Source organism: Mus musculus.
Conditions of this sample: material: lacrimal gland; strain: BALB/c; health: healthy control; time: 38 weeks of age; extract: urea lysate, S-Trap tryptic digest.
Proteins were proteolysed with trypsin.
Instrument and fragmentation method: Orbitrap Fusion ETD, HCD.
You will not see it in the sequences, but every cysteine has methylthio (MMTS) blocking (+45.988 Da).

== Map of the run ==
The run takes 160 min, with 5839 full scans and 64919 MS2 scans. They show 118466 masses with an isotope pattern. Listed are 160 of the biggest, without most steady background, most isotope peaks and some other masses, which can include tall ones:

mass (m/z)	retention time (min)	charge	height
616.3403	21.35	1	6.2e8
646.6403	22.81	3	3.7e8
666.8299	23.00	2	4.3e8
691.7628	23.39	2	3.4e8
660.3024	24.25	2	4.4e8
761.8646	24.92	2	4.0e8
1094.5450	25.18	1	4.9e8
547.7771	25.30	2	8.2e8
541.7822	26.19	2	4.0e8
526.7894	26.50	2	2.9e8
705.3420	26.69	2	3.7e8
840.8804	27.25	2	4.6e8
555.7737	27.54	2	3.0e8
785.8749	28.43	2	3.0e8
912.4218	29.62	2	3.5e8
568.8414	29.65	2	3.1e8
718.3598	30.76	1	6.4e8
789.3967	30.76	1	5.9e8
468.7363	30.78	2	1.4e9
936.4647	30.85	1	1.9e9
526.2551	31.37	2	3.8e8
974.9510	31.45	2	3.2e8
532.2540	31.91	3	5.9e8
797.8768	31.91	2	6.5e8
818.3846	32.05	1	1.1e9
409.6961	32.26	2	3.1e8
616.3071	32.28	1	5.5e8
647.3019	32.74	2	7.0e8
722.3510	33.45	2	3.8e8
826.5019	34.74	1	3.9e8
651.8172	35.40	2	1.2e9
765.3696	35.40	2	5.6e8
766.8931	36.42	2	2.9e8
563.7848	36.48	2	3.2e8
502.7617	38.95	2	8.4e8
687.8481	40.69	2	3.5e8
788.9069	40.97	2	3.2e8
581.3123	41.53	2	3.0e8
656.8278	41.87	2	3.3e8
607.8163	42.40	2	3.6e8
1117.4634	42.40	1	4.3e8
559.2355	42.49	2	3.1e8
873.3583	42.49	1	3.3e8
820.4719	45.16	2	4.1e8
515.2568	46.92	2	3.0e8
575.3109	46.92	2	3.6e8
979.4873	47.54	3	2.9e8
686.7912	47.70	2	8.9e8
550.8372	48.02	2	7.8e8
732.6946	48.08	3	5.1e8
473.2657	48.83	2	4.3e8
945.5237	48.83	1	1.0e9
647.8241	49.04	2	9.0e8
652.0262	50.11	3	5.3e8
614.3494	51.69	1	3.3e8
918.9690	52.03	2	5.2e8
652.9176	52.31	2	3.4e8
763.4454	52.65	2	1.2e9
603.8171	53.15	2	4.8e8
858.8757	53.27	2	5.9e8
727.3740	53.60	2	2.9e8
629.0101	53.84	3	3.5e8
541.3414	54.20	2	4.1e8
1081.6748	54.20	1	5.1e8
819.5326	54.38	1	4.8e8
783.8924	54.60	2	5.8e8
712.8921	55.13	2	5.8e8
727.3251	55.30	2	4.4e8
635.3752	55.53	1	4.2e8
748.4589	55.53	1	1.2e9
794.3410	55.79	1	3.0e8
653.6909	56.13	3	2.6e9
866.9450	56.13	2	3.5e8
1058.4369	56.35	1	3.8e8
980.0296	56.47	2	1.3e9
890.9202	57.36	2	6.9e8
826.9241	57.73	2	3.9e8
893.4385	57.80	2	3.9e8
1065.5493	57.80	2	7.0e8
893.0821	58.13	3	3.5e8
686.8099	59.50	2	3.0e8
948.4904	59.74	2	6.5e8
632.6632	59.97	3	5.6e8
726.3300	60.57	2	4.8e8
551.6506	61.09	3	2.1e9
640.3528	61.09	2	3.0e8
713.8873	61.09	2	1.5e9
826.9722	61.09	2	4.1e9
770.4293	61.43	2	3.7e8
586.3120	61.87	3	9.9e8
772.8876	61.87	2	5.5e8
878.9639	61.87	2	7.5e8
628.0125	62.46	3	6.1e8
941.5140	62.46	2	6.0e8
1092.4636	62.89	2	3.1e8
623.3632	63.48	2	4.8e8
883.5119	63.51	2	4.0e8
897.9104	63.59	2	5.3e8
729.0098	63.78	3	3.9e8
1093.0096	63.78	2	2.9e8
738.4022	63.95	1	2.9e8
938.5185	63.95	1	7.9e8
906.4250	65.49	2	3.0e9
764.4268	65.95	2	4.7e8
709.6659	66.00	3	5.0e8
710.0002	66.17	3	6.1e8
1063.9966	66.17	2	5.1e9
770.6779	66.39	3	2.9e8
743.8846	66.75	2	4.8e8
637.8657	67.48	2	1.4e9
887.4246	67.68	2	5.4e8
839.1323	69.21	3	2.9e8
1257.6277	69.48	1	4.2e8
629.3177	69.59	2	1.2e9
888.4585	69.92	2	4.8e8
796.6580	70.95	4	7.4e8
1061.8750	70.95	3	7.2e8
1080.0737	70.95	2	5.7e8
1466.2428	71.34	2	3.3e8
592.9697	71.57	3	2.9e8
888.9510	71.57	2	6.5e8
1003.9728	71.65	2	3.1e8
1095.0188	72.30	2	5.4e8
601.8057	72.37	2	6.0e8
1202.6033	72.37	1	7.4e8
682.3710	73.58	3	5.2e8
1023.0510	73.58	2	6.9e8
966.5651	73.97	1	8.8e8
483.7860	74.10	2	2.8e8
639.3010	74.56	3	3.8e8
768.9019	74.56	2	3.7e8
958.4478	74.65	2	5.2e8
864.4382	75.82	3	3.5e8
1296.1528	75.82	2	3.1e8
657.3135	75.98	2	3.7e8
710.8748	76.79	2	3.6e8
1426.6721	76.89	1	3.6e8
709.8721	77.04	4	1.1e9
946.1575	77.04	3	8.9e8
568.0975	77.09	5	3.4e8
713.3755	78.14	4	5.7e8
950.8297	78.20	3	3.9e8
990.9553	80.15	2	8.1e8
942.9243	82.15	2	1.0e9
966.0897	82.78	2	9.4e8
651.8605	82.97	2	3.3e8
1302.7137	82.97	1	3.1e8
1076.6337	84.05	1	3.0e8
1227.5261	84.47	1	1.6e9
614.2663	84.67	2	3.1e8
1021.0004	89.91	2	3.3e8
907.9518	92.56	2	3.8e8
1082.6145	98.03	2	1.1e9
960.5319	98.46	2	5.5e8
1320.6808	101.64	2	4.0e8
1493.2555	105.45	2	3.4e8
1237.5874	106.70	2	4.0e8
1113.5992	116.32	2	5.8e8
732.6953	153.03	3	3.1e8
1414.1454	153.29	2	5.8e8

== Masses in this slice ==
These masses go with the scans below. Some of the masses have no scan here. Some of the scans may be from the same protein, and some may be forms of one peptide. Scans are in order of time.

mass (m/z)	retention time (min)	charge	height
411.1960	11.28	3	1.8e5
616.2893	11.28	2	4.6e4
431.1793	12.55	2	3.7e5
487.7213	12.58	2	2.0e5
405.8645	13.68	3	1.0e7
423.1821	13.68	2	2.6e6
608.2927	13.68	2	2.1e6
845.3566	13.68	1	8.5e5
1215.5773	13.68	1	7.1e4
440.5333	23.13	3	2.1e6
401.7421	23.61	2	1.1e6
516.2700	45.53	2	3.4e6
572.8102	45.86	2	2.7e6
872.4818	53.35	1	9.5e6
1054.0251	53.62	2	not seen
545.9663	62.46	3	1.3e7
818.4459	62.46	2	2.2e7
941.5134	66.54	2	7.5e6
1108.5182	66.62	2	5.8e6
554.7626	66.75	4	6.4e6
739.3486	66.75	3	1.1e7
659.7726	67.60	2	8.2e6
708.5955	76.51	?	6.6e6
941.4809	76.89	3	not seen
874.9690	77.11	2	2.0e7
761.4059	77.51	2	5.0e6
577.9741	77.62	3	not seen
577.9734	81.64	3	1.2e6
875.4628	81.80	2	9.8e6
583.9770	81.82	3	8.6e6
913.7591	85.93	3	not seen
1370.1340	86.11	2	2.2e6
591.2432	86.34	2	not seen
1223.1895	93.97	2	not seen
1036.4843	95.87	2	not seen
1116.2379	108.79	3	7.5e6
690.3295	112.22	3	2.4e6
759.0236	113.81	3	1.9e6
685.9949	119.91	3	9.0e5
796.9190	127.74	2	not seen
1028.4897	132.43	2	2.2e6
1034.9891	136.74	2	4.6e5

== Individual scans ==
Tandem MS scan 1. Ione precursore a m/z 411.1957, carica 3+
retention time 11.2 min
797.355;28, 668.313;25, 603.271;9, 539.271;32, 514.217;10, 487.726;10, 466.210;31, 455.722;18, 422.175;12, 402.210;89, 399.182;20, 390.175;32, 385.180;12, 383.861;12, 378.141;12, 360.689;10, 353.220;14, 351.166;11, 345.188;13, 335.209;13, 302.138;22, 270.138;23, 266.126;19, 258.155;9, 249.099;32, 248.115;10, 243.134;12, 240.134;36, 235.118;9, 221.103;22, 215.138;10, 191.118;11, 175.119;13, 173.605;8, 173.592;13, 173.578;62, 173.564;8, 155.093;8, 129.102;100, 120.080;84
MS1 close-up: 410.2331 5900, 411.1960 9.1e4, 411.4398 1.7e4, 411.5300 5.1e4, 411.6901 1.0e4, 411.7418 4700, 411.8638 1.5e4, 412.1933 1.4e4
Match: EKIEEHGSM(ox)R
Probability correct: 0.99
Fragment annotation: 402.210 = y4-CH4SO | 240.134 = b2-H2O | 539.271 = y5-CH4SO | 466.210 = y4 | 797.355 = y7-CH4SO | 668.313 = y6-CH4SO | 270.138 = y5-CH4SO^2 | 302.138 = y5^2 | 455.722 = b8^2 | 353.220 = b3-H2O | 345.188 = y3-CH4SO | 175.119 = y1 | 422.175 = y7-H2O^2 | 487.726 = y8^2 | 603.271 = y5 | 258.155 = y2-CH4SO

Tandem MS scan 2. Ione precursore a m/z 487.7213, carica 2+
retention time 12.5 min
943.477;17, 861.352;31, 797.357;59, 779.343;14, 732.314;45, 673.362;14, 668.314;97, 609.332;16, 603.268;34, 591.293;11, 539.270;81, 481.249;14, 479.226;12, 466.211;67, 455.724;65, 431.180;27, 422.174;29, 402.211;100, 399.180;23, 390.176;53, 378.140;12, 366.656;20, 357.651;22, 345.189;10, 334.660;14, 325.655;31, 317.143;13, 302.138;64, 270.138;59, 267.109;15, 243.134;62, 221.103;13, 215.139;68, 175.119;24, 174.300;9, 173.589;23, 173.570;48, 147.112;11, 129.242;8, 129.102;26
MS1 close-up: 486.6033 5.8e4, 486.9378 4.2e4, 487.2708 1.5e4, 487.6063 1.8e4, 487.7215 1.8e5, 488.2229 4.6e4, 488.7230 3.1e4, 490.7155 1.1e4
Against scan 1, the neutral mass is about 257.14 Da lighter. The peaks in common include that scan's y1, y4, y5 and y5^2.
Match: IEEHGSM(ox)R
Probability correct: 0.99
Fragment annotation: 402.211 = y4-CH4SO | 668.314 = y6-CH4SO | 539.270 = y5-CH4SO | 215.139 = a2 | 466.211 = y4 | 455.724 = precursor-CH4SO^2 | 302.138 = y5^2 | 243.134 = b2 | 797.357 = y7-CH4SO | 270.138 = y5-CH4SO^2 | 732.314 = y6 | 603.268 = y5 | 861.352 = y7 | 422.174 = y7-H2O^2 | 431.180 = y7^2 | 175.119 = y1 | 399.180 = y7-CH4SO^2 | 357.651 = y6-H2O^2 | 366.656 = y6^2 | 334.660 = y6-CH4SO^2 | 345.189 = y3-CH4SO

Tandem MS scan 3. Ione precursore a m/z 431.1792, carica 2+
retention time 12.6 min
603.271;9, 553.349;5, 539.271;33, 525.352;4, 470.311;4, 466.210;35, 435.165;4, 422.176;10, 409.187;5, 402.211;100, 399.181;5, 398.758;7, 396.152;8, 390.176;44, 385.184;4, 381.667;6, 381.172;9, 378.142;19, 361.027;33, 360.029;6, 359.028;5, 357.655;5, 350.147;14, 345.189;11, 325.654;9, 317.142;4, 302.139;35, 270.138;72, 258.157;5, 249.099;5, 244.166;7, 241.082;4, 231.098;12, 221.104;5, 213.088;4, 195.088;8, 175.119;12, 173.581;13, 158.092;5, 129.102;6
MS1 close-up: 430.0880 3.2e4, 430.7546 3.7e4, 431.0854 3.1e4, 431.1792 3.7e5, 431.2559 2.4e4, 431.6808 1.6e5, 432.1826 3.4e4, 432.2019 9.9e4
Against scan 2, this peptide measures about 113.08 Da lighter. The two peak together, so the shorter may have broken off the longer in the ion source. Recurring here: that scan's y1, y4, y5 and y5^2.
Match: EEHGSM(ox)R
Probability correct: 0.98
Fragment annotation: 402.211 = y4-CH4SO | 270.138 = y5-CH4SO^2 | 466.210 = y4 | 302.139 = y5^2 | 539.271 = y5-CH4SO | 378.142 = b3-H2O | 231.098 = a2 | 175.119 = y1 | 345.189 = y3-CH4SO | 422.176 = precursor-H2O^2 | 603.271 = y5 | 396.152 = b3 | 399.181 = precursor-CH4SO^2 | 258.157 = y2-CH4SO | 409.187 = y3 | 158.092 = y1-NH3 | 357.655 = y6-H2O^2 | 435.165 = b4-H2O | 241.082 = b2-H2O

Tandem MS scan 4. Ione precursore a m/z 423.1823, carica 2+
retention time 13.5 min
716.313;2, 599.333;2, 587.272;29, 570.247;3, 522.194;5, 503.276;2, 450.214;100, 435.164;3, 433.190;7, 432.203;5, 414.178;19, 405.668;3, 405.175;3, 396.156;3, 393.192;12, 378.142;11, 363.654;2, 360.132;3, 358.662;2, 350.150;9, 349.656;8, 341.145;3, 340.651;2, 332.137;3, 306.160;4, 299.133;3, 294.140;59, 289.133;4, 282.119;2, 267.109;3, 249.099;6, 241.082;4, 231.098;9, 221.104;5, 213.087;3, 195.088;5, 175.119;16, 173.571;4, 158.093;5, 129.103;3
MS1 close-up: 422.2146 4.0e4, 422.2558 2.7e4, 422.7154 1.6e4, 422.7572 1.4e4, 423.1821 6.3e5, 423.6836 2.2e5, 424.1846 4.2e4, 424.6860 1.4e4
Compared with scan 3, this peptide measures about 15.99 Da lighter. Shared peaks include scan 3's b3 and y1. Moved by the same mass, divided by the ion's charge: that scan's y3 to 393.192, y4 to 450.214, y5 to 587.272, y5^2 to 294.140.
Match: EEHGSMR
Probability correct: 0.99
Fragment annotation: 450.214 = y4 | 294.140 = y5^2 | 587.272 = y5 | 414.178 = precursor-H2O^2 | 175.119 = y1 | 393.192 = y3 | 378.142 = b3-H2O | 231.098 = a2 | 350.150 = y6-NH3^2 | 349.656 = y6-H2O^2 | 433.190 = y4-NH3 | 249.099 = int(EH-H2O) | 158.093 = y1-NH3 | 432.203 = y4-H2O | 195.088 = int(HG) | 522.194 = b5-H2O | 289.133 = y2-NH3 | 306.160 = y2 | 241.082 = b2-H2O | 435.164 = b4-H2O | 396.156 = b3 | 267.109 = int(EH) | 570.247 = y5-NH3 | 716.313 = y6 | 282.119 = int(HGS) | 358.662 = y6^2

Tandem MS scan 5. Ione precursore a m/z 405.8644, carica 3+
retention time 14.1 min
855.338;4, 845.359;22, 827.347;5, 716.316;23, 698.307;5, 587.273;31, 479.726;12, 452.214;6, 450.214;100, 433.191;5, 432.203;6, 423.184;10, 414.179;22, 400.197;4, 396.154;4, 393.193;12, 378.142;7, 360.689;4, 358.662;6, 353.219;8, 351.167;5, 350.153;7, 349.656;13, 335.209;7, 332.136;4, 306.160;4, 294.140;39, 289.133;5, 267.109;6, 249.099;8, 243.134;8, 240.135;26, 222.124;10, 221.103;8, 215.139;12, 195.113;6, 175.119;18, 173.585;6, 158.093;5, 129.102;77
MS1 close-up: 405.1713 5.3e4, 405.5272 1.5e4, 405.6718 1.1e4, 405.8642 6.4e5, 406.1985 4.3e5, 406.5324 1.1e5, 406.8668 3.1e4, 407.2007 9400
Against scan 1, this peptide measures about 15.99 Da lighter. The peaks in common include that scan's y1. Shifted by that mass, divided by the ion's charge: scan 1's y4 to 450.214, y5 to 587.273, y5^2 to 294.140, y8^2 to 479.726.
Match: EKIEEHGSMR
Probability correct: 0.99
Fragment annotation: 450.214 = y4 | 294.140 = y5^2 | 587.273 = y5 | 240.135 = b2-H2O | 716.316 = y6 | 845.359 = y7 | 414.179 = y7-H2O^2 | 175.119 = y1 | 349.656 = y6-H2O^2 | 479.726 = y8^2 | 215.139 = int(IE-CO) | 393.193 = y3 | 423.184 = y7^2 | 249.099 = int(EH-H2O) | 243.134 = int(IE) | 353.219 = b3-H2O | 378.142 = int(EEH-H2O) | 350.153 = y6-NH3^2 | 432.203 = y4-H2O | 267.109 = int(EH) | 358.662 = y6^2 | 289.133 = y2-NH3 | 827.347 = y7-H2O | 433.191 = y4-NH3 | 698.307 = y6-H2O | 158.093 = y1-NH3 | 306.160 = y2 | 396.154 = int(EEH)

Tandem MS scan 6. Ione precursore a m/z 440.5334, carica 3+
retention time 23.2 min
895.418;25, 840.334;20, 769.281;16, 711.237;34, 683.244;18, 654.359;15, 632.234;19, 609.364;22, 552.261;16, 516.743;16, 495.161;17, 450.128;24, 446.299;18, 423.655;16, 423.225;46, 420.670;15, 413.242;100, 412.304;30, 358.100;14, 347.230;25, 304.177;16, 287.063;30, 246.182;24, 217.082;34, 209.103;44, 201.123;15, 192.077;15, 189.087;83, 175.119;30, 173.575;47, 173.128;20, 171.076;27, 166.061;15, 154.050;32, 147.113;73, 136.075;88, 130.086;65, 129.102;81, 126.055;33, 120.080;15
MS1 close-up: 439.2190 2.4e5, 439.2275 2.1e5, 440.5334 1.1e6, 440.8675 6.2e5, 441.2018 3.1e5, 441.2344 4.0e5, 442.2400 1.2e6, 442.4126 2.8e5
Match: SEAHCHYVTVK
Probability correct: 0.99
Fragment annotation: 136.075 = imm(Y) | 189.087 = a2 | 129.102 = y1-H2O | 147.113 = y1 | 130.086 = y1-NH3 | 209.103 = int(AH) | 711.237 = b6 | 217.082 = b2 | 287.063 = int(HC) | 347.230 = y3 | 895.418 = y7 | 450.128 = int(CHY) | 246.182 = y2 | 609.364 = y5 | 173.128 = int(VT-CO) | 446.299 = y4 | 683.244 = a6 | 495.161 = int(AHCH) | 552.261 = y9^2 | 516.743 = y8^2 | 201.123 = int(VT) | 358.100 = int(AHC)

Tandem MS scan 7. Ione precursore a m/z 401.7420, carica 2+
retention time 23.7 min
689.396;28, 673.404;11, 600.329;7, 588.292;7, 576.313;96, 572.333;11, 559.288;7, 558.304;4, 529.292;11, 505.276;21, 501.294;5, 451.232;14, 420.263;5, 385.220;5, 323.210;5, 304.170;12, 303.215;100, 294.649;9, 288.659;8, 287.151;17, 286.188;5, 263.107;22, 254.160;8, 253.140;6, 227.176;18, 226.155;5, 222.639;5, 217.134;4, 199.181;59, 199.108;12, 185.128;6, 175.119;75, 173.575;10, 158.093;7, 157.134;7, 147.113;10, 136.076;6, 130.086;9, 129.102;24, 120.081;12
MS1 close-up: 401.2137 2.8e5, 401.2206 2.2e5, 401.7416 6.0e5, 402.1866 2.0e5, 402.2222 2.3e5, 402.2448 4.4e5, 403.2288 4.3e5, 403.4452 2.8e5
Match: LLASDKR
Probability correct: 0.80
Next best: ILASDKR (0.20)
The I/L forms fit the peaks equally well.
Fragment annotation for the first candidate: 303.215 = y2 | 576.313 = y5 | 175.119 = y1 | 199.181 = a2 | 689.396 = y6 | 505.276 = y4 | 227.176 = b2 | 288.659 = y5^2 | 559.288 = y5-NH3 | 158.093 = y1-NH3 | 157.134 = int(LA-CO) | 185.128 = int(LA) | 253.140 = y4^2 | 286.188 = y2-NH3 | 558.304 = y5-H2O

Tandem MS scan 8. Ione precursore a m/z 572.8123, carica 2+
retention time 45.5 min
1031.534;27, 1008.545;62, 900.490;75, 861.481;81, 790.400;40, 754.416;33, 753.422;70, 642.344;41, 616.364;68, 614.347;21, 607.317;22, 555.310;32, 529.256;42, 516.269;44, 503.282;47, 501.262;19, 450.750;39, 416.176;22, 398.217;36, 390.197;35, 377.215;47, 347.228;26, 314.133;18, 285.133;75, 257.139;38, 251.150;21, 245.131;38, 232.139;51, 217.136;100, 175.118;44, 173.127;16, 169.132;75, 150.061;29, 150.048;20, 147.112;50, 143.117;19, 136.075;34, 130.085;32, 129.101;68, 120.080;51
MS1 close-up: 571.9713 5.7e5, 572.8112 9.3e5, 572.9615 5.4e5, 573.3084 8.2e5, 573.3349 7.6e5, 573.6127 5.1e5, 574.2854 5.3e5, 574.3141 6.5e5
Match: IMFHLINEK
Probability correct: 0.99
Fragment annotation: 217.136 = a2 | 900.490 = y7 | 285.133 = int(FH) | 753.422 = y6 | 129.101 = y1-H2O | 616.364 = y5 | 120.080 = imm(F) | 147.112 = y1 | 503.282 = y4 | 377.215 = y6^2 | 516.269 = y8^2 | 529.256 = b4 | 642.344 = b5 | 450.750 = y7^2 | 245.131 = b2 | 257.139 = int(FH-CO) | 398.217 = int(FHL) | 390.197 = y3 | 130.085 = y1-NH3 | 1031.534 = y8 | 416.176 = int(MFH) | 251.150 = int(HL) | 614.347 = a5 | 501.262 = a4

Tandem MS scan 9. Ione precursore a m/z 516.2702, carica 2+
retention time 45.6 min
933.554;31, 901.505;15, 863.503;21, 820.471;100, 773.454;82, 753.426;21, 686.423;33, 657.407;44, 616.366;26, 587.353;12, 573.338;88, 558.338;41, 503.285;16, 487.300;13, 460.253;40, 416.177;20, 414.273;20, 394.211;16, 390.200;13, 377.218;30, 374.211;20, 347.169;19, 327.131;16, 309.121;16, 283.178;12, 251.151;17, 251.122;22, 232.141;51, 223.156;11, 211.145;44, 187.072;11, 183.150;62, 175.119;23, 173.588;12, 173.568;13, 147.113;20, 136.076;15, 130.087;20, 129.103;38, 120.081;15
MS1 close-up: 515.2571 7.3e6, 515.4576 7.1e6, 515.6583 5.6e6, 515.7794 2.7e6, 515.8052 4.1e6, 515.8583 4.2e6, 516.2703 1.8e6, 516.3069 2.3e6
Compared with scan 8, the neutral mass is about 113.08 Da lighter. Shared peaks include that scan's y1, y3, y4, y5, y6 and y6^2. Shifted by that mass: scan 8's b4 to 416.177 (b3 here).
Match: MFHLINEK
Probability correct: 0.99
Fragment annotation: 129.103 = y1-H2O | 377.218 = y6^2 | 616.366 = y5 | 251.122 = a2 | 753.426 = y6 | 416.177 = b3 | 130.087 = y1-NH3 | 147.113 = y1 | 503.285 = y4 | 120.081 = imm(F) | 390.200 = y3

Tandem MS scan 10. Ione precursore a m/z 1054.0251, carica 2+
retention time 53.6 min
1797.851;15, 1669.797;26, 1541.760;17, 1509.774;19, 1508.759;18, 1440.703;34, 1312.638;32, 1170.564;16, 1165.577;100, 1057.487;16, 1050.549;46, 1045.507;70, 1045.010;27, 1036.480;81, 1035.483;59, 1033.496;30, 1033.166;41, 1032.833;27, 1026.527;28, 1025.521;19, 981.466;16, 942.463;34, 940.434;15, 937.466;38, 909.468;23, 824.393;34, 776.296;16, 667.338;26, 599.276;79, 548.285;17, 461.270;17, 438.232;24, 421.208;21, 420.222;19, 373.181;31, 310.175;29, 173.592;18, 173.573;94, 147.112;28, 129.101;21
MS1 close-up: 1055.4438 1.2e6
Match: RSEPEPQILDFQTQQYK
Probability correct: 0.99
Fragment annotation: 1165.577 = b10 | 599.276 = b5 | 1045.507 = precursor-NH3^2 | 1050.549 = b9 | 937.466 = b8 | 824.393 = b7 | 942.463 = y7 | 1440.703 = b12 | 1312.638 = b11 | 373.181 = b3 | 310.175 = y2 | 147.112 = y1 | 1045.010 = precursor-H2O^2 | 667.338 = y5 | 1669.797 = b14 | 438.232 = y3 | 909.468 = a8 | 129.101 = y1-H2O | 421.208 = y3-NH3 | 1509.774 = y12 iso1 | 420.222 = y3-H2O | 1508.759 = y12 | 1541.760 = b13 | 1170.564 = y9 | 1057.487 = y8 | 1797.851 = b15

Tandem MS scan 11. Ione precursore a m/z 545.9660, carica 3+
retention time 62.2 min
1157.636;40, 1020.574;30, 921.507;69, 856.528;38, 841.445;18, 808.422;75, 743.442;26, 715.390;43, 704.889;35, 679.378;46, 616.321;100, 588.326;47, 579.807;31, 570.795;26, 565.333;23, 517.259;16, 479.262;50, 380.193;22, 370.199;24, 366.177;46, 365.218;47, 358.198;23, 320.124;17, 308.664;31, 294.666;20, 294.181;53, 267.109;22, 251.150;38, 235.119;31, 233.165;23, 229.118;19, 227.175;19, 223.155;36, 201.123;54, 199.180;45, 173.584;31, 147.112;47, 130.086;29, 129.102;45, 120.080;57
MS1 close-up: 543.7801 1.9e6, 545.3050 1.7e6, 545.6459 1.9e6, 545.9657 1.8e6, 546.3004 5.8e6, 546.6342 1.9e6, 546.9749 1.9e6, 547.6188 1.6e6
Match: VEHIHVLENSLAFK
Probability correct: 0.99
Fragment annotation: 616.321 = b5 | 808.422 = y7 | 921.507 = y8 | 120.080 = imm(F) | 201.123 = a2 | 294.181 = y2 | 479.262 = b4 | 365.218 = y3 | 588.326 = a5 | 147.112 = y1 | 679.378 = y6 | 366.177 = b3 | 129.102 = y1-H2O | 715.390 = b6 | 1157.636 = y10 | 251.150 = int(HI) | 223.155 = int(HI-CO) | 308.664 = b5^2 | 1020.574 = y9 | 130.086 = y1-NH3 | 570.795 = b10-H2O^2 | 358.198 = b6^2 | 565.333 = y5 | 380.193 = int(EHI) | 267.109 = int(EH) | 229.118 = b2

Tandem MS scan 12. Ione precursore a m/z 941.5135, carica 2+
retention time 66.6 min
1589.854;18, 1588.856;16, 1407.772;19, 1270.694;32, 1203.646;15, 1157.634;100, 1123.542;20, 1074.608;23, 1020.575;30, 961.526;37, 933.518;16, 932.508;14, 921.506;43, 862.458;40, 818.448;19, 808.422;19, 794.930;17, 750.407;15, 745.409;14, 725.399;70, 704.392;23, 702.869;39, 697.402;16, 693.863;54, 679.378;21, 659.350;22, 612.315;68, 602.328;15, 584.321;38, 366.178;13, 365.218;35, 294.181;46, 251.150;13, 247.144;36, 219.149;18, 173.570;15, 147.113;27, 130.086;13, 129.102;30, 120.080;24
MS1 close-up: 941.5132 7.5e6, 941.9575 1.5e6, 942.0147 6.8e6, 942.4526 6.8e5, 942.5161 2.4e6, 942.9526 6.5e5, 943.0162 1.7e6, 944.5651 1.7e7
Relative to scan 11, this peptide measures about 246.14 Da heavier. Recurring here: scan 11's y1, y2, y3, y6, y7, y8, y9 and y10. Moved by the same mass: scan 11's b3 to 612.315 (b5 here), b4 to 725.399 (b6 here), b5 to 862.458 (b7 here), b6 to 961.526 (b8 here).
Match: VFVEHIHVLENSLAFK
Probability correct: 0.99
Fragment annotation: 1157.634 = y10 | 725.399 = b6 | 612.315 = b5 | 693.863 = b12-H2O^2 | 294.181 = y2 | 921.506 = y8 | 862.458 = b7 | 702.869 = b12^2 | 584.321 = a5 | 961.526 = b8 | 247.144 = b2 | 365.218 = y3 | 129.102 = y1-H2O | 1020.575 = y9 | 147.113 = y1 | 120.080 = imm(F) | 1074.608 = b9 | 704.392 = y12^2 | 659.350 = b11^2 | 679.378 = y6 | 808.422 = y7 | 1407.772 = y12 | 818.448 = y14^2 | 219.149 = a2 | 1589.854 = b14 iso1 | 794.930 = b14^2 | 697.402 = a6 | 1588.856 = b14 | 602.328 = b10^2 | 1203.646 = b10 | 750.407 = b13-H2O^2 | 932.508 = precursor-H2O^2 | 366.178 = int(VEH) | 130.086 = y1-NH3 | 251.150 = int(HI)

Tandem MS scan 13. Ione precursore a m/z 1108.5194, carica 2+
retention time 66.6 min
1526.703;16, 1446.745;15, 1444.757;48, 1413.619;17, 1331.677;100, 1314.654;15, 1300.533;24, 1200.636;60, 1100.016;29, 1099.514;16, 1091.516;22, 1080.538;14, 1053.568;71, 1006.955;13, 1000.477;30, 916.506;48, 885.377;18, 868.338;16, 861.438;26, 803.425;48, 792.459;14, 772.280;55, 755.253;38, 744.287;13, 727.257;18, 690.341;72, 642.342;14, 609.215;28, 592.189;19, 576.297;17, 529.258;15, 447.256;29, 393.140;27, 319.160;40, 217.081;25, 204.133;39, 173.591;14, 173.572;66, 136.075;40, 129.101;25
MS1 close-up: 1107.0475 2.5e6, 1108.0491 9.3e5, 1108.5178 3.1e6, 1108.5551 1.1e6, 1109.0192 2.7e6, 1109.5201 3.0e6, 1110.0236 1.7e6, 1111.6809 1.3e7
Match: TDYDNYIMFHLINEKDGK
Probability correct: 0.99
Fragment annotation: 1331.677 = y11 | 690.341 = y6 | 1053.568 = y9 | 1200.636 = y10 | 772.280 = b6 | 803.425 = y7 | 916.506 = y8 | 1444.757 = y12 | 319.160 = y3 | 136.075 = imm(Y) | 204.133 = y2 | 755.253 = b6-NH3 | 1000.477 = y16^2 | 1100.016 = precursor-NH3^2 | 447.256 = y4 | 609.215 = b5 | 393.140 = int(YDN) | 861.438 = y14^2 | 129.101 = y1-H2O | 217.081 = b2 | 1300.533 = b10 | 592.189 = b5-NH3 | 576.297 = y5 | 1413.619 = b11 | 1526.703 = b12 | 868.338 = b7-NH3 | 1099.514 = precursor-H2O^2 | 1314.654 = y11-NH3 | 529.258 = int(IMFH) | 744.287 = a6 | 1006.955 = b16^2

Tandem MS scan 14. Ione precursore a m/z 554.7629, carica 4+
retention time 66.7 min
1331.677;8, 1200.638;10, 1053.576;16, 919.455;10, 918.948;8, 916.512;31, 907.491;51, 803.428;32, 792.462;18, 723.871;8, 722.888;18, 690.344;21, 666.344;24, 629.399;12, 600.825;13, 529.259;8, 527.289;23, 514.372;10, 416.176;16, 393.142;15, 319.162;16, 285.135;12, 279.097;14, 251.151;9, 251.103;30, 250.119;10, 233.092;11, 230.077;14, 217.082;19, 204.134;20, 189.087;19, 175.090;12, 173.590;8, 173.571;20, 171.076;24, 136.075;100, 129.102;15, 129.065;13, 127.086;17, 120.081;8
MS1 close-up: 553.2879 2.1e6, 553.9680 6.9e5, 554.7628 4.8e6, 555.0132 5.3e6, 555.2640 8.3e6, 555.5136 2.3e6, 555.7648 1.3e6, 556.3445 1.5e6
The same neutral mass as scan 13, in a different charge state and at about the same time. Shared peaks include scan 13's y2, y3, y6, y7, y8, y9, y10 and y11.
Match: TDYDNYIMFHLINEKDGK
Probability correct: 0.99
Fragment annotation: 136.075 = imm(Y) | 803.428 = y7 | 916.512 = y8 | 251.103 = int(DY-CO) | 666.344 = y11^2 | 527.289 = y9^2 | 690.344 = y6 | 204.134 = y2 | 189.087 = a2 | 217.082 = b2 | 722.888 = y12^2 | 416.176 = int(MFH) | 1053.576 = y9 | 319.162 = y3 | 129.102 = y1-H2O | 393.142 = int(YDN) | 279.097 = int(DY) | 230.077 = int(DN) | 600.825 = y10^2 | 285.135 = int(FH) | 1200.638 = y10 | 919.455 = y15^2 iso1 | 251.151 = int(HL) | 529.259 = int(IMFH) | 120.081 = imm(F) | 1331.677 = y11 | 918.948 = y15^2

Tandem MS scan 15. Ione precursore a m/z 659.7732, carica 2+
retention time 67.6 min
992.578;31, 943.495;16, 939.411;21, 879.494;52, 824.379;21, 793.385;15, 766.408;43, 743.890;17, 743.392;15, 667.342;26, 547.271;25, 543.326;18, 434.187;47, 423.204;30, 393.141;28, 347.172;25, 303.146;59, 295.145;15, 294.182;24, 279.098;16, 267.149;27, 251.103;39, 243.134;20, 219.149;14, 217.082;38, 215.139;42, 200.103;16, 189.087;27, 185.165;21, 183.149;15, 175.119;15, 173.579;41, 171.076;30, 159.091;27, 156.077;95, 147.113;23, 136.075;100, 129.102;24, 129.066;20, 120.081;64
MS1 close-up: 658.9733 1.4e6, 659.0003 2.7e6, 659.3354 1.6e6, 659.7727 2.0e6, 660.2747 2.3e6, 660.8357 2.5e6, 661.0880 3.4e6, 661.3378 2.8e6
Relative to scan 14, this peptide measures about 897.49 Da lighter. The peaks in common include scan 14's b2. Shifted by that mass: that scan's y10 to 303.146 (y2 here), y11 to 434.187 (y3 here).
Match: TDYDNYIMFH
Probability correct: 0.99
Fragment annotation: 136.075 = imm(Y) | 156.077 = y1 | 120.081 = imm(F) | 303.146 = y2 | 434.187 = y3 | 217.082 = b2 | 393.141 = int(YDN) | 189.087 = a2 | 547.271 = y4 | 824.379 = y6 | 939.411 = y7

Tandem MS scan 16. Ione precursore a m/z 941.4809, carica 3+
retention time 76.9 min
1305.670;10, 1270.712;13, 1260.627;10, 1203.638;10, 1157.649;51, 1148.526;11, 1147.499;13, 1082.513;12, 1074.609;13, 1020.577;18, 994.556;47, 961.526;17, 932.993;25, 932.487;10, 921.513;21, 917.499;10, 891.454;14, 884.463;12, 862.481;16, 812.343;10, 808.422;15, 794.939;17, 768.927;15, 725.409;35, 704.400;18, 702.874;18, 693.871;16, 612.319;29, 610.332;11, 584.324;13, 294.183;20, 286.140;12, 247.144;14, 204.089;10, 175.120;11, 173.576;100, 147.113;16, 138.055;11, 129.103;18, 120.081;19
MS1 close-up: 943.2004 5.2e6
Match: IEEHGSMRVFVEHIHVLENSLAFK with an M+1 precursor
Probability correct: 0.90
Fragment annotation: 1157.649 = y10 | 932.993 = y16-NH3^2 | 921.513 = y8 | 294.183 = y2 | 120.081 = imm(F) | 1020.577 = y9 | 129.103 = y1-H2O | 704.400 = y12^2 | 147.113 = y1 | 808.422 = y7 | 768.927 = y13^2 | 1270.712 = y11

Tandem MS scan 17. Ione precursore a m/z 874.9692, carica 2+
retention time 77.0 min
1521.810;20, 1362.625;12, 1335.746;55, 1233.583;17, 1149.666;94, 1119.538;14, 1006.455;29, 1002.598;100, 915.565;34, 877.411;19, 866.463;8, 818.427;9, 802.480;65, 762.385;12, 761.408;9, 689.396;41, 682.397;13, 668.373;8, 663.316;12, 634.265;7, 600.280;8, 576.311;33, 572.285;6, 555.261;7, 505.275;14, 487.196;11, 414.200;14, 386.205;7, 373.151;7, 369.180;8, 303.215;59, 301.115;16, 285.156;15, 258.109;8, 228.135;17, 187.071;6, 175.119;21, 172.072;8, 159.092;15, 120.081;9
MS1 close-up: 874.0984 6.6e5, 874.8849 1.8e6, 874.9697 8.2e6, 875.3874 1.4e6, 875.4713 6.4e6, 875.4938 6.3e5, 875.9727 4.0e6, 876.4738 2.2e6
Match: INGEWFSILLASDKR
Probability correct: 0.99
Fragment annotation: 1002.598 = y9 | 1149.666 = y10 | 802.480 = y7 | 303.215 = y2 | 1335.746 = y11 | 689.396 = y6 | 915.565 = y8 | 576.311 = y5 | 175.119 = y1 | 1521.810 = y13 | 228.135 = b2 | 301.115 = int(NGE) | 159.092 = imm(W) | 285.156 = b3 | 414.200 = b4 | 505.275 = y4 | 487.196 = int(NGEW) | 120.081 = imm(F) | 761.408 = y13^2 | 818.427 = y14^2 | 866.463 = precursor-NH3^2 | 600.280 = b5 | 172.072 = int(NG) | 668.373 = y11^2 | 373.151 = int(GEW) | 386.205 = a4 | 572.285 = a5 | 187.071 = int(GE)

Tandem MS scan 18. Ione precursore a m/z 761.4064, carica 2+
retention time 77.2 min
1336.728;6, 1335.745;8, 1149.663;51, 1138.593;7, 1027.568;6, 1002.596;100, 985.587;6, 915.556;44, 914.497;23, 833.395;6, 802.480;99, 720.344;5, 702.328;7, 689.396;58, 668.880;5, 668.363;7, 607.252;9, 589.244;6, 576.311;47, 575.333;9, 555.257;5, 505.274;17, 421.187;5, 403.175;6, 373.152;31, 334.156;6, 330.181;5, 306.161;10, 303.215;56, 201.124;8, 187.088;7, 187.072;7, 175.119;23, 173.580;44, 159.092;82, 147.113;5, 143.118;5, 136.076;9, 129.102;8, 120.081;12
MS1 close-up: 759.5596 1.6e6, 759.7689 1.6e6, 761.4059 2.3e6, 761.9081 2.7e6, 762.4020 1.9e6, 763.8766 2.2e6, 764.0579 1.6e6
Compared with scan 17, this peptide measures about 227.13 Da lighter. Recurring here: that scan's y4, y5, y6, y7, y8, y9, y10 and y11. Moved by the same mass: that scan's b4 to 187.072 (b2 here), b5 to 373.152 (b3 here).
Match: GEWFSILLASDKR
Probability correct: 0.99
Fragment annotation: 1002.596 = y9 | 802.480 = y7 | 159.092 = imm(W) | 689.396 = y6 | 303.215 = y2 | 1149.663 = y10 | 576.311 = y5 | 915.556 = y8 | 373.152 = b3 | 175.119 = y1 | 505.274 = y4 | 120.081 = imm(F) | 306.161 = int(WF-CO) | 607.252 = b5 | 575.333 = y10^2 | 1335.745 = y11 | 201.124 = int(SI) | 702.328 = b6-H2O | 187.072 = b2 | 403.175 = int(WFS-H2O) | 334.156 = int(WF) | 589.244 = b5-H2O | 421.187 = int(WFS)

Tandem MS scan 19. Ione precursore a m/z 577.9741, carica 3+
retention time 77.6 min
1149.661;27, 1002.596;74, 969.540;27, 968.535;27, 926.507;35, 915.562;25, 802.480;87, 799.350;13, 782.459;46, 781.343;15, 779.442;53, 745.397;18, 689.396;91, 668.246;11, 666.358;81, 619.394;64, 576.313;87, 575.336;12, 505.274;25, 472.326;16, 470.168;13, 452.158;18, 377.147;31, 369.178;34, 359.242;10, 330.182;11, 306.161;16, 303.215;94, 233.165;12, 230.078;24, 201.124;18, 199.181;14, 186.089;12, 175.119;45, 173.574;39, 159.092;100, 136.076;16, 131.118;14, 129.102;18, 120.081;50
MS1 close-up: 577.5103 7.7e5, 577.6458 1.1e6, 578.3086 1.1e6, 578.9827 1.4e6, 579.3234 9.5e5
Compared with scan 17, this peptide measures about 17.02 Da lighter. The peaks in common include scan 17's y2, y4, y5, y6, y7, y8, y9 and y10.
Match: IN(-nh3)GEWFSILLASDKR
Probability correct: 0.70
Fragment annotation: 159.092 = imm(W) | 303.215 = y2 | 689.396 = y6 | 576.313 = y5 | 802.480 = y7 | 1002.596 = y9 | 120.081 = imm(F) | 175.119 = y1 | 1149.661 = y10 | 915.562 = y8 | 505.274 = y4 | 201.124 = int(SI) | 799.350 = b7-H2O | 470.168 = int(N(-nh3)GEW) | 575.336 = y10^2

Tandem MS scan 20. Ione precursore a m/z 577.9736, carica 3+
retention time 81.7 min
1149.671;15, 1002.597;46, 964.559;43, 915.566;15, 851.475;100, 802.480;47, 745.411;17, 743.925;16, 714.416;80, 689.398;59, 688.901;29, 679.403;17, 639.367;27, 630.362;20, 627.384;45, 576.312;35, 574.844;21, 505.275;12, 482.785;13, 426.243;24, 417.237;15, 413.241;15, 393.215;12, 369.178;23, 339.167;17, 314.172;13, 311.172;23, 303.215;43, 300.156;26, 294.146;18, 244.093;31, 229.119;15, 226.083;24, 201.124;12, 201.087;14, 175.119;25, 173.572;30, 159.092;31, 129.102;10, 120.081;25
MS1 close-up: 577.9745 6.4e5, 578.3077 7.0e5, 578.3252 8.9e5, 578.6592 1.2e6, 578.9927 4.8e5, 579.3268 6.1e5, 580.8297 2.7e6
Against scan 17, the neutral mass is about 17.02 Da lighter. Recurring here: scan 17's y2, y4, y5, y6, y7, y8, y9 and y10.
Match: IN(-nh3)GEWFSILLASDKR
Probability correct: 0.70
Fragment annotation: 689.398 = y6 | 802.480 = y7 | 1002.597 = y9 | 303.215 = y2 | 576.312 = y5 | 159.092 = imm(W) | 175.119 = y1 | 120.081 = imm(F) | 915.566 = y8 | 1149.671 = y10 | 505.275 = y4

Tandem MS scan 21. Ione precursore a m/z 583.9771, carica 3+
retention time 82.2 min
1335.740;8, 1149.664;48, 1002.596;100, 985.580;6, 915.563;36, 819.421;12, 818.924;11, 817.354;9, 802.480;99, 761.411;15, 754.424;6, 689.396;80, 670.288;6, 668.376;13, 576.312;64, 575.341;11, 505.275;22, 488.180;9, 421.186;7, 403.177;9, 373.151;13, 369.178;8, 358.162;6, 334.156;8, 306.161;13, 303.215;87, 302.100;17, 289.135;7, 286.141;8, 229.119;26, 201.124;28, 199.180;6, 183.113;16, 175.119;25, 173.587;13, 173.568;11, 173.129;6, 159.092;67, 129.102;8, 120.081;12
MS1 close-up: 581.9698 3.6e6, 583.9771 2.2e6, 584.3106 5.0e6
Relative to scan 17, this peptide measures about 0.99 Da heavier. Shared peaks include that scan's y6, y7, y8, y9, y10, y11, y11^2 and y13^2. Moved by the same mass, divided by the ion's charge: that scan's b2 to 229.119, b3 to 286.141, y14^2 to 818.924.
Match: IN(deam)GEWFSILLASDKR
Probability correct: 0.99
Fragment annotation: 1002.596 = y9 | 802.480 = y7 | 303.215 = y2 | 689.396 = y6 | 159.092 = imm(W) | 576.312 = y5 | 1149.664 = y10 | 915.563 = y8 | 201.124 = a2 | 229.119 = b2 | 175.119 = y1 | 505.275 = y4 | 302.100 = int(N(deam)GE) | 761.411 = y13^2 | 306.161 = int(WF-CO) | 668.376 = y11^2 | 373.151 = int(GEW) | 819.421 = y14^2 iso1 | 120.081 = imm(F) | 818.924 = y14^2 | 575.341 = y10^2 | 488.180 = int(N(deam)GEW) | 817.354 = b7-H2O | 403.177 = int(WFS-H2O) | 1335.740 = y11 | 286.141 = b3 | 334.156 = int(WF) | 421.186 = int(WFS) | 985.580 = y9-NH3

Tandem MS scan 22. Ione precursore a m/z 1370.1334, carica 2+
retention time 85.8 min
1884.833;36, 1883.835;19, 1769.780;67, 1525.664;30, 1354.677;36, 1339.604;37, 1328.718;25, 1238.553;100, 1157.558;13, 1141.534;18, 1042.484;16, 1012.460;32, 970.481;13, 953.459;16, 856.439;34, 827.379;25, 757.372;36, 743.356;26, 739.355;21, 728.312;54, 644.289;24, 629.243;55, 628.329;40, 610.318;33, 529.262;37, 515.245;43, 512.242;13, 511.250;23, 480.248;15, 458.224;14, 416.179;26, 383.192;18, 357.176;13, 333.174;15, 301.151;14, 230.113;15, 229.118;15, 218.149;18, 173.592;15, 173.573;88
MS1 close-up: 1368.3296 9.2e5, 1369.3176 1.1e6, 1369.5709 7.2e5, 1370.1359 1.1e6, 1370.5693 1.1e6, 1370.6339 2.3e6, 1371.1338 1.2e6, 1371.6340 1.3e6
Match: IDATQVEVNPFGETPEGQVVCFDAK
Probability correct: 0.99
Fragment annotation: 1238.553 = y11 | 1769.780 = y16 | 629.243 = y5 | 728.312 = y6 | 628.329 = b6 | 1339.604 = y12 | 529.262 = b5 | 757.372 = b7 | 1884.833 = y17 iso1 | 856.439 = b8 | 610.318 = b6-H2O | 1012.460 = y9 | 1525.664 = y14 | 416.179 = int(DATQ) | 827.379 = y7 | 511.250 = b5-H2O | 739.355 = b7-H2O | 1883.835 = y17 | 383.192 = b4-H2O | 218.149 = y2 | 953.459 = b9-NH3 | 230.113 = int(TQ) | 229.118 = b2 | 333.174 = y3 | 480.248 = y4 | 458.224 = int(TQVE) | 301.151 = int(ATQ) | 512.242 = b5-NH3 | 970.481 = b9 | 357.176 = int(QVE)

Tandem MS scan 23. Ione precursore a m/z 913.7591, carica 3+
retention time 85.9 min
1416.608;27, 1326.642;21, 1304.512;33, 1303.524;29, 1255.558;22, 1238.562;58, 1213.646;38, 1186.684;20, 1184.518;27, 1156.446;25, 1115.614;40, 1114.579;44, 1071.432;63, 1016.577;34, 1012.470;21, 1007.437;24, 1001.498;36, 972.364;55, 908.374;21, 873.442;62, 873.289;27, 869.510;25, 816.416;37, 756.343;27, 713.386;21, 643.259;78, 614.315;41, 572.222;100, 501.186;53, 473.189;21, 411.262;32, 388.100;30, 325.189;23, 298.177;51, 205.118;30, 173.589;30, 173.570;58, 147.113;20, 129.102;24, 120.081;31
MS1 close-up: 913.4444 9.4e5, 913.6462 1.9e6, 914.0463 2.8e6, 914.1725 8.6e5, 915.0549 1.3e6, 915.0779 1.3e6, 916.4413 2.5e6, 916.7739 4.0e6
Match: IDATQVEVNPFGETPEGQVVCFDAK
Probability correct: 0.60
Fragment annotation: 1238.562 = y11 | 120.081 = imm(F) | 129.102 = y1-H2O | 1012.470 = y9 | 147.113 = y1

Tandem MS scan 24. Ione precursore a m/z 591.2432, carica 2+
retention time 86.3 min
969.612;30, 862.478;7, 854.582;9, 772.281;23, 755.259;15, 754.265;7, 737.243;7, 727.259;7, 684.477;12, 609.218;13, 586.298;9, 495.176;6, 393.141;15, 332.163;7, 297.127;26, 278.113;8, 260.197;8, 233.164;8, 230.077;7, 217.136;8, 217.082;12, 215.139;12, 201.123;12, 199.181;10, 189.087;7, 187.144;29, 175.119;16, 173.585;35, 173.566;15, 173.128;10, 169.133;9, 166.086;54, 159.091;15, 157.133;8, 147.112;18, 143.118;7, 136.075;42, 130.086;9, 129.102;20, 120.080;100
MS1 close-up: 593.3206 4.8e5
Relative to scan 15, this peptide measures about 137.06 Da lighter. The peaks in common include that scan's b2. Shifted by that mass: scan 15's y2 to 166.086 (y1 here), y3 to 297.127 (y2 here).
Match: TDYDNYIMF
Probability correct: 0.99
Fragment annotation: 120.080 = imm(F) | 166.086 = y1 | 136.075 = imm(Y) | 297.127 = y2 | 772.281 = b6 | 393.141 = int(YDN) | 755.259 = b6-NH3 | 609.218 = b5 | 217.082 = b2 | 278.113 = int(NY) | 189.087 = a2 | 230.077 = int(DN) | 754.265 = b6-H2O | 495.176 = b4

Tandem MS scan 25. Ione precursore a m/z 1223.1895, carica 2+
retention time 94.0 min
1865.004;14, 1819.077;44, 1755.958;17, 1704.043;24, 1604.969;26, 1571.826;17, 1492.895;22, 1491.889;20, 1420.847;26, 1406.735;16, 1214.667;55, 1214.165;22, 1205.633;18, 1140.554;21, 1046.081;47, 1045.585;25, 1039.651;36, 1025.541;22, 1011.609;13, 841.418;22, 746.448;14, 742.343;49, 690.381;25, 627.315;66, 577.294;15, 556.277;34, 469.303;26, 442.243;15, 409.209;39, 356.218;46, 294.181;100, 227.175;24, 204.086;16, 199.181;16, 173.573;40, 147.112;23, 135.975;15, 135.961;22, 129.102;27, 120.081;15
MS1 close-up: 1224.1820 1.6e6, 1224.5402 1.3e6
Match: ILELLTVTRPNAVALVDAFDFK
Probability correct: 0.99
Fragment annotation: 294.181 = y2 | 627.315 = y5 | 1214.667 = precursor-NH3^2 | 742.343 = y6 | 1046.081 = y19^2 iso1 | 356.218 = b3 | 1819.077 = b17 | 409.209 = y3 | 1039.651 = b9 | 556.277 = y4 | 129.102 = y1-H2O | 469.303 = b4 | 1604.969 = b15 | 1420.847 = b13 | 1045.585 = y19^2 | 1704.043 = b16 | 227.175 = b2 | 147.112 = y1 | 1025.541 = y9 | 841.418 = y7 | 1492.895 = b14 iso1 | 1491.889 = b14 | 199.181 = a2 | 1406.735 = y13 | 120.081 = imm(F) | 746.448 = b14^2

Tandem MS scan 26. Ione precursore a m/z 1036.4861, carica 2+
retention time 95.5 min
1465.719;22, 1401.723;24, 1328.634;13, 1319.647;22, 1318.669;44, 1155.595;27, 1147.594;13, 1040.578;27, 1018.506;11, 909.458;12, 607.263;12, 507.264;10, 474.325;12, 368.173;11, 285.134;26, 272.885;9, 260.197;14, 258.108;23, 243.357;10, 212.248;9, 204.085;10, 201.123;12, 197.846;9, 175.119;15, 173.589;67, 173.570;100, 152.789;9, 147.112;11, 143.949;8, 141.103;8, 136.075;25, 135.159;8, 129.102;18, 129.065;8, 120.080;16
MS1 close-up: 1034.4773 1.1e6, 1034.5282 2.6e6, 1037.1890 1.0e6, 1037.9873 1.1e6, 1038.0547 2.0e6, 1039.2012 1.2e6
Match: AGEYSVM(ox)YDGFNTFTILK
Probability correct: 0.99
Fragment annotation: 1318.669 = y11 | 1040.578 = y9 | 1155.595 = y10 | 136.075 = imm(Y) | 258.108 = b3 | 1465.719 = y12 | 129.102 = y1-H2O | 120.080 = imm(F) | 260.197 = y2 | 607.263 = b6 | 474.325 = y4 | 147.112 = y1 | 129.065 = b2

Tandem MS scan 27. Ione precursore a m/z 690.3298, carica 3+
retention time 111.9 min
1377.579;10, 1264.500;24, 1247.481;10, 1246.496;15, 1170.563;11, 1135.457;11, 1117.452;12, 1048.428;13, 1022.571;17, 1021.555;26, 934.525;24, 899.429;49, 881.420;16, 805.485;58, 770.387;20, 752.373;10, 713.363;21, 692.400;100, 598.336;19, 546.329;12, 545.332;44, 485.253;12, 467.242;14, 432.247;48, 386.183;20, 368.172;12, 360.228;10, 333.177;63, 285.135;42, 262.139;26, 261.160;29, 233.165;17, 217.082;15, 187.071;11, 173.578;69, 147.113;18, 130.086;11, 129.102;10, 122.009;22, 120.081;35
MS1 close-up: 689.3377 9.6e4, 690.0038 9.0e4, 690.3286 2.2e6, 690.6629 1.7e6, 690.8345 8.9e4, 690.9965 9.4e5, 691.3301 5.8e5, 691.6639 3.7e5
Match: FHTVIDGECSEIFLVADK
Probability correct: 0.98
Fragment annotation: 692.400 = y6 | 333.177 = y3 | 805.485 = y7 | 899.429 = b8 | 432.247 = y4 | 545.332 = y5 | 285.135 = b2 | 120.081 = imm(F) | 261.160 = int(IF) | 1021.555 = y9 | 262.139 = y2 | 1264.500 = b11 | 934.525 = y8 | 713.363 = b6 | 386.183 = b3 | 770.387 = b7 | 598.336 = b5 | 147.113 = y1 | 233.165 = int(IF-CO) | 881.420 = b8-H2O | 217.082 = int(SE) | 1246.496 = b11-H2O | 467.242 = b4-H2O | 1048.428 = b9 | 485.253 = b4 | 368.172 = b3-H2O | 1117.452 = b10-H2O | 1170.563 = y10 | 187.071 = int(GE) | 1135.457 = b10 | 130.086 = y1-NH3 | 752.373 = b7-H2O | 360.228 = int(FLV) | 129.102 = y1-H2O | 1377.579 = b12

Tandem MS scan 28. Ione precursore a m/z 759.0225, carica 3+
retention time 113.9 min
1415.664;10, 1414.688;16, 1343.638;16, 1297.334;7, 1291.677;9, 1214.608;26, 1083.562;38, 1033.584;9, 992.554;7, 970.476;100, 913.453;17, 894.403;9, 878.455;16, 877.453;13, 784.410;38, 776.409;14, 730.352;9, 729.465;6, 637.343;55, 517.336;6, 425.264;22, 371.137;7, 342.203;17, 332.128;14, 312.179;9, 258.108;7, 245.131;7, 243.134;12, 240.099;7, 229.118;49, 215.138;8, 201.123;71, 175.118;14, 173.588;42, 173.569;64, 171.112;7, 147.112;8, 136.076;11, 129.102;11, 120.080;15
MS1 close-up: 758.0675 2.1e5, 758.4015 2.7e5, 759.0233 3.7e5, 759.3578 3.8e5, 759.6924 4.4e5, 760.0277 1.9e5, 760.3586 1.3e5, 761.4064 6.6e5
Match: DLLEQMMAEMIGEFPDLHR
Probability correct: 0.99
Fragment annotation: 970.476 = y8 | 201.123 = a2 | 637.343 = y5 | 229.118 = b2 | 784.410 = y6 | 1083.562 = y9 | 1214.608 = y10 | 425.264 = y3 | 342.203 = b3 | 913.453 = y7 | 1414.688 = y12 | 1343.638 = y11 | 120.080 = imm(F) | 332.128 = int(MAE) | 175.118 = y1 | 243.134 = int(LE) | 312.179 = y2 | 730.352 = b6 | 894.403 = y15-NH3^2 | 215.138 = int(LE-CO) | 240.099 = int(EQ-H2O) | 258.108 = int(EQ) | 245.131 = int(MI) | 171.112 = int(IG)

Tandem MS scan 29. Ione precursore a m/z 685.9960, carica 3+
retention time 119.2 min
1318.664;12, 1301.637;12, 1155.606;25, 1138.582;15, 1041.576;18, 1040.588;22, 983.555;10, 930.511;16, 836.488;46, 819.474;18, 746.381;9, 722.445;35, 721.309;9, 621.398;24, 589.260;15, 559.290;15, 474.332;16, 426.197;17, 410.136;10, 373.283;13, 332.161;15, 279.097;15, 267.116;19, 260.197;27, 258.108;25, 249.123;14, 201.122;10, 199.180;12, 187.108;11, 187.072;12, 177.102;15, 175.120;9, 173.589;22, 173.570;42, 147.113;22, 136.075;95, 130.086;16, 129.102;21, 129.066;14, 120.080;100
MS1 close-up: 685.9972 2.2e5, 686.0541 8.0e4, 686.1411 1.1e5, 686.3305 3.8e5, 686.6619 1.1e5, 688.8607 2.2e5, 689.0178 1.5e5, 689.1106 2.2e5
Against scan 26, this peptide measures about 15.99 Da lighter. Recurring here: that scan's b2, b3, y1, y2, y4, y9, y10 and y11.
Match: AGEYSVMYDGFNTFTILK
Probability correct: 0.99
Fragment annotation: 120.080 = imm(F) | 136.075 = imm(Y) | 836.488 = y7 | 722.445 = y6 | 260.197 = y2 | 258.108 = b3 | 1155.606 = y10 | 621.398 = y5 | 1040.588 = y9 | 147.113 = y1 | 129.102 = y1-H2O | 474.332 = y4 | 130.086 = y1-NH3 | 279.097 = int(YD) | 589.260 = b6-H2O | 1138.582 = y10-NH3 | 129.066 = b2 | 249.123 = int(TF) | 373.283 = y3 | 187.072 = int(GE) | 1318.664 = y11 | 1301.637 = y11-NH3 | 187.108 = int(SV) | 410.136 = int(MYD) | 983.555 = y8

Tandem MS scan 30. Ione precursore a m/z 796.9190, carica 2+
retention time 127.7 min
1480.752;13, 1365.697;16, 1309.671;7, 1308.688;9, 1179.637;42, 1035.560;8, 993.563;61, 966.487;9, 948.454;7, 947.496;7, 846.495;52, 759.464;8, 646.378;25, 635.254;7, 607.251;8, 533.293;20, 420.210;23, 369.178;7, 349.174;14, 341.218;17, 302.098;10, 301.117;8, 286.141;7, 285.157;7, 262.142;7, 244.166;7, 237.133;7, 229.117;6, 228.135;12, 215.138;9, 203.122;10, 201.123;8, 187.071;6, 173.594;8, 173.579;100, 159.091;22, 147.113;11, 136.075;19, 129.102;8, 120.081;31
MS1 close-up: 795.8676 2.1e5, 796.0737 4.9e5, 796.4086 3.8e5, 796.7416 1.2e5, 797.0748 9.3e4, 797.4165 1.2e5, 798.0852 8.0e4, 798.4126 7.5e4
Against scan 17, the neutral mass is about 156.10 Da lighter. Shared peaks include scan 17's b2 and b3. Shifted by that mass: scan 17's y2 to 147.113 (y1 here), y4 to 349.174 (y3 here), y5 to 420.210 (y4 here), y6 to 533.293 (y5 here), y7 to 646.378 (y6 here).
Match: INGEWFSILLASDK
Probability correct: 0.99
Fragment annotation: 993.563 = y9 | 846.495 = y8 | 1179.637 = y10 | 120.081 = imm(F) | 646.378 = y6 | 420.210 = y4 | 159.091 = imm(W) | 533.293 = y5 | 1365.697 = y12 | 349.174 = y3 | 228.135 = b2 | 147.113 = y1 | 1308.688 = y11 | 759.464 = y7 | 129.102 = y1-H2O | 301.117 = int(NGE) | 201.123 = int(SI) | 262.142 = y2 | 285.157 = b3 | 187.071 = int(GE)

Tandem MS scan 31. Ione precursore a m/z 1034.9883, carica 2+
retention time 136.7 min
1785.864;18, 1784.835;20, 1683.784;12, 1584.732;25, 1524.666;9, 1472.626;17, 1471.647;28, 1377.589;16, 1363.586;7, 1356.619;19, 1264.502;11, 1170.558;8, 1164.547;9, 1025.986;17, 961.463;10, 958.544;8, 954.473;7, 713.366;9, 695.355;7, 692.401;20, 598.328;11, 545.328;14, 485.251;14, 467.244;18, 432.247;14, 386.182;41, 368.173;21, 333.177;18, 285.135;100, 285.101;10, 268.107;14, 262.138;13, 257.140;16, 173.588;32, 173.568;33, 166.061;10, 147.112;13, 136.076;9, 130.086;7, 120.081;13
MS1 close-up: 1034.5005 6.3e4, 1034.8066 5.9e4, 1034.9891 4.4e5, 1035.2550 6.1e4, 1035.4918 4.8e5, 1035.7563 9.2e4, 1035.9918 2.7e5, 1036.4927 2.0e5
The same neutral mass as scan 27, at another charge, but 25 min later. Shared peaks include that scan's b12, y1, y2, y3, y4, y5, y6 and y10.
Match: FHTVIDGECSEIFLVADK
Probability correct: 0.99
Fragment annotation: 285.135 = b2 | 386.182 = b3 | 1471.647 = y13 | 1584.732 = y14 | 368.173 = b3-H2O | 1784.835 = y16 | 692.401 = y6 | 1356.619 = y12 | 467.244 = b4-H2O | 333.177 = y3 | 1025.986 = precursor-H2O^2 | 1377.589 = b12 | 257.140 = a2 | 545.328 = y5 | 432.247 = y4 | 485.251 = b4 | 147.112 = y1 | 120.081 = imm(F) | 262.138 = y2 | 1683.784 = y15 | 598.328 = b5 | 1264.502 = b11 | 961.463 = y17^2 | 713.366 = b6 | 1524.666 = b13 | 1170.558 = y10 | 695.355 = b6-H2O | 130.086 = y1-NH3

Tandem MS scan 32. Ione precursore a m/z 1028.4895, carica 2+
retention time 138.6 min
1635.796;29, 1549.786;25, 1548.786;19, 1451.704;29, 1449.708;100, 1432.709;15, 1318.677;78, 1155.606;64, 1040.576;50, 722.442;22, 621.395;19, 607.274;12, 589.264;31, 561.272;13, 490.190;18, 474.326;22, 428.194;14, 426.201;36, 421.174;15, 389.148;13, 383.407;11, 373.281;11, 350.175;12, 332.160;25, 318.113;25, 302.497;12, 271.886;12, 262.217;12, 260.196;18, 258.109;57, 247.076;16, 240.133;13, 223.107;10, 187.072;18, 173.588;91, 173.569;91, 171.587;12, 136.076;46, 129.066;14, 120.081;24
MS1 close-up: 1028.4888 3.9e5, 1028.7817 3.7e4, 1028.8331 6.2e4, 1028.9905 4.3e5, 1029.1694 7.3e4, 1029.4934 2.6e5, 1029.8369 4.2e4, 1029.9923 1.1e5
Same neutral mass as scan 29, at another charge, but 19 min later. Shared peaks include scan 29's y2, y3, y4, y5, y6, y9, y10 and y11.
Match: AGEYSVMYDGFNTFTILK
Probability correct: 0.99
Fragment annotation: 1449.708 = y12 | 1318.677 = y11 | 1155.606 = y10 | 258.109 = b3 | 1040.576 = y9 | 136.076 = imm(Y) | 589.264 = b6-H2O | 1635.796 = y14 | 1549.786 = y13 iso1 | 120.081 = imm(F) | 722.442 = y6 | 474.326 = y4 | 1548.786 = y13 | 621.395 = y5 | 260.196 = y2 | 187.072 = int(GE) | 490.190 = b5-H2O | 421.174 = b4 | 1432.709 = y12-NH3 | 129.066 = b2 | 607.274 = b6 | 373.281 = y3

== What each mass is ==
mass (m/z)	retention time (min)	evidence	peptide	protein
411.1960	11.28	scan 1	EKIEEHGSM(ox)R	Mup4 (or a close relative)
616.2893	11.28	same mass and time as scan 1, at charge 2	EKIEEHGSM(ox)R	Mup4 (or a close relative)
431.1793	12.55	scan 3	EEHGSM(ox)R	Mup4 (or a close relative)
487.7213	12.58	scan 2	IEEHGSM(ox)R	Mup4 (or a close relative)
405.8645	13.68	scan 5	EKIEEHGSMR	Mup4 (or a close relative)
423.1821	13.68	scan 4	EEHGSMR	Mup4 (or a close relative)
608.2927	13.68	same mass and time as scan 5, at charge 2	EKIEEHGSMR	Mup4 (or a close relative)
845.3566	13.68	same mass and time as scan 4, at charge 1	EEHGSMR	Mup4 (or a close relative)
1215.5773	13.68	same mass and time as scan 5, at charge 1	EKIEEHGSMR	Mup4 (or a close relative)
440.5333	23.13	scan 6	SEAHCHYVTVK	Acox1
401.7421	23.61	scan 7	LLASDKR (I or L uncertain)	Mup4 (or a close relative)
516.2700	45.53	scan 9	MFHLINEK	Mup4
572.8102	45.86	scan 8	IMFHLINEK	Mup4
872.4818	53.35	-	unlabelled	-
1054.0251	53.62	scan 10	RSEPEPQILDFQTQQYK	Acox1
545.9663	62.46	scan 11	VEHIHVLENSLAFK	Mup4
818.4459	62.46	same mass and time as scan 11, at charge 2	VEHIHVLENSLAFK	Mup4
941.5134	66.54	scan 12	VFVEHIHVLENSLAFK	Mup4
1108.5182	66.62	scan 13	TDYDNYIMFHLINEKDGK	Mup4
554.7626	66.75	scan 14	TDYDNYIMFHLINEKDGK	Mup4
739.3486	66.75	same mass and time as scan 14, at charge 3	TDYDNYIMFHLINEKDGK	Mup4
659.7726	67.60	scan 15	TDYDNYIMFH	Mup4 (or a close relative)
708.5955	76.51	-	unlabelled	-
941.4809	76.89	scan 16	IEEHGSMRVFVEHIHVLENSLAFK with an M+1 precursor	Mup4
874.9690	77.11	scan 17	INGEWFSILLASDKR	Mup4
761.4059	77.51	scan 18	GEWFSILLASDKR	Mup4
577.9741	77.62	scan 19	IN(-nh3)GEWFSILLASDKR (uncertain)	Mup4, if the peptide is right
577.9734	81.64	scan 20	IN(-nh3)GEWFSILLASDKR (uncertain)	Mup4, if the peptide is right
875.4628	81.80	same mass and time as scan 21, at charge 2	IN(deam)GEWFSILLASDKR	Mup4
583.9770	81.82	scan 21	IN(deam)GEWFSILLASDKR	Mup4
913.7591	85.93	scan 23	IDATQVEVNPFGETPEGQVVCFDAK (uncertain)	Suclg2, if the peptide is right
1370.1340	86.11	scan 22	IDATQVEVNPFGETPEGQVVCFDAK	Suclg2
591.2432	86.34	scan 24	TDYDNYIMF	Mup4 (or a close relative)
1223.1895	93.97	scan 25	ILELLTVTRPNAVALVDAFDFK	Acox1
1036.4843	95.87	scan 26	AGEYSVM(ox)YDGFNTFTILK	Mup4
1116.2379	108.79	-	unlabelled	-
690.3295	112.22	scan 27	FHTVIDGECSEIFLVADK	Mup4
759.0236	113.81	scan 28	DLLEQMMAEMIGEFPDLHR	Trabd
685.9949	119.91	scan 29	AGEYSVMYDGFNTFTILK	Mup4
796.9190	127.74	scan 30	INGEWFSILLASDK	Mup4
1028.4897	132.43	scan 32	AGEYSVMYDGFNTFTILK	Mup4
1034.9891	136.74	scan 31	FHTVIDGECSEIFLVADK	Mup4

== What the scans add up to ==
- Scans 1, 2, 3, 4, 5, 7, 8, 9, 11, 12, 13, 14, 15, 16, 17, 18, 21, 24, 26, 27, 29, 30, 31 and 32: 17 peptides of Major urinary protein 4 (Mup4, P11590). These scans cover residues 31-89 and 93-128 of its 178 residues. 6 of the peptides could also come from a close relative. Scans 19 and 20 may belong here too.
- Scans 6, 10 and 25: 3 peptides of Peroxisomal acyl-coenzyme A oxidase 1 (Acox1, Q9R0H0). These scans cover residues 314-330, 527-537 and 592-613 of its 661 residues.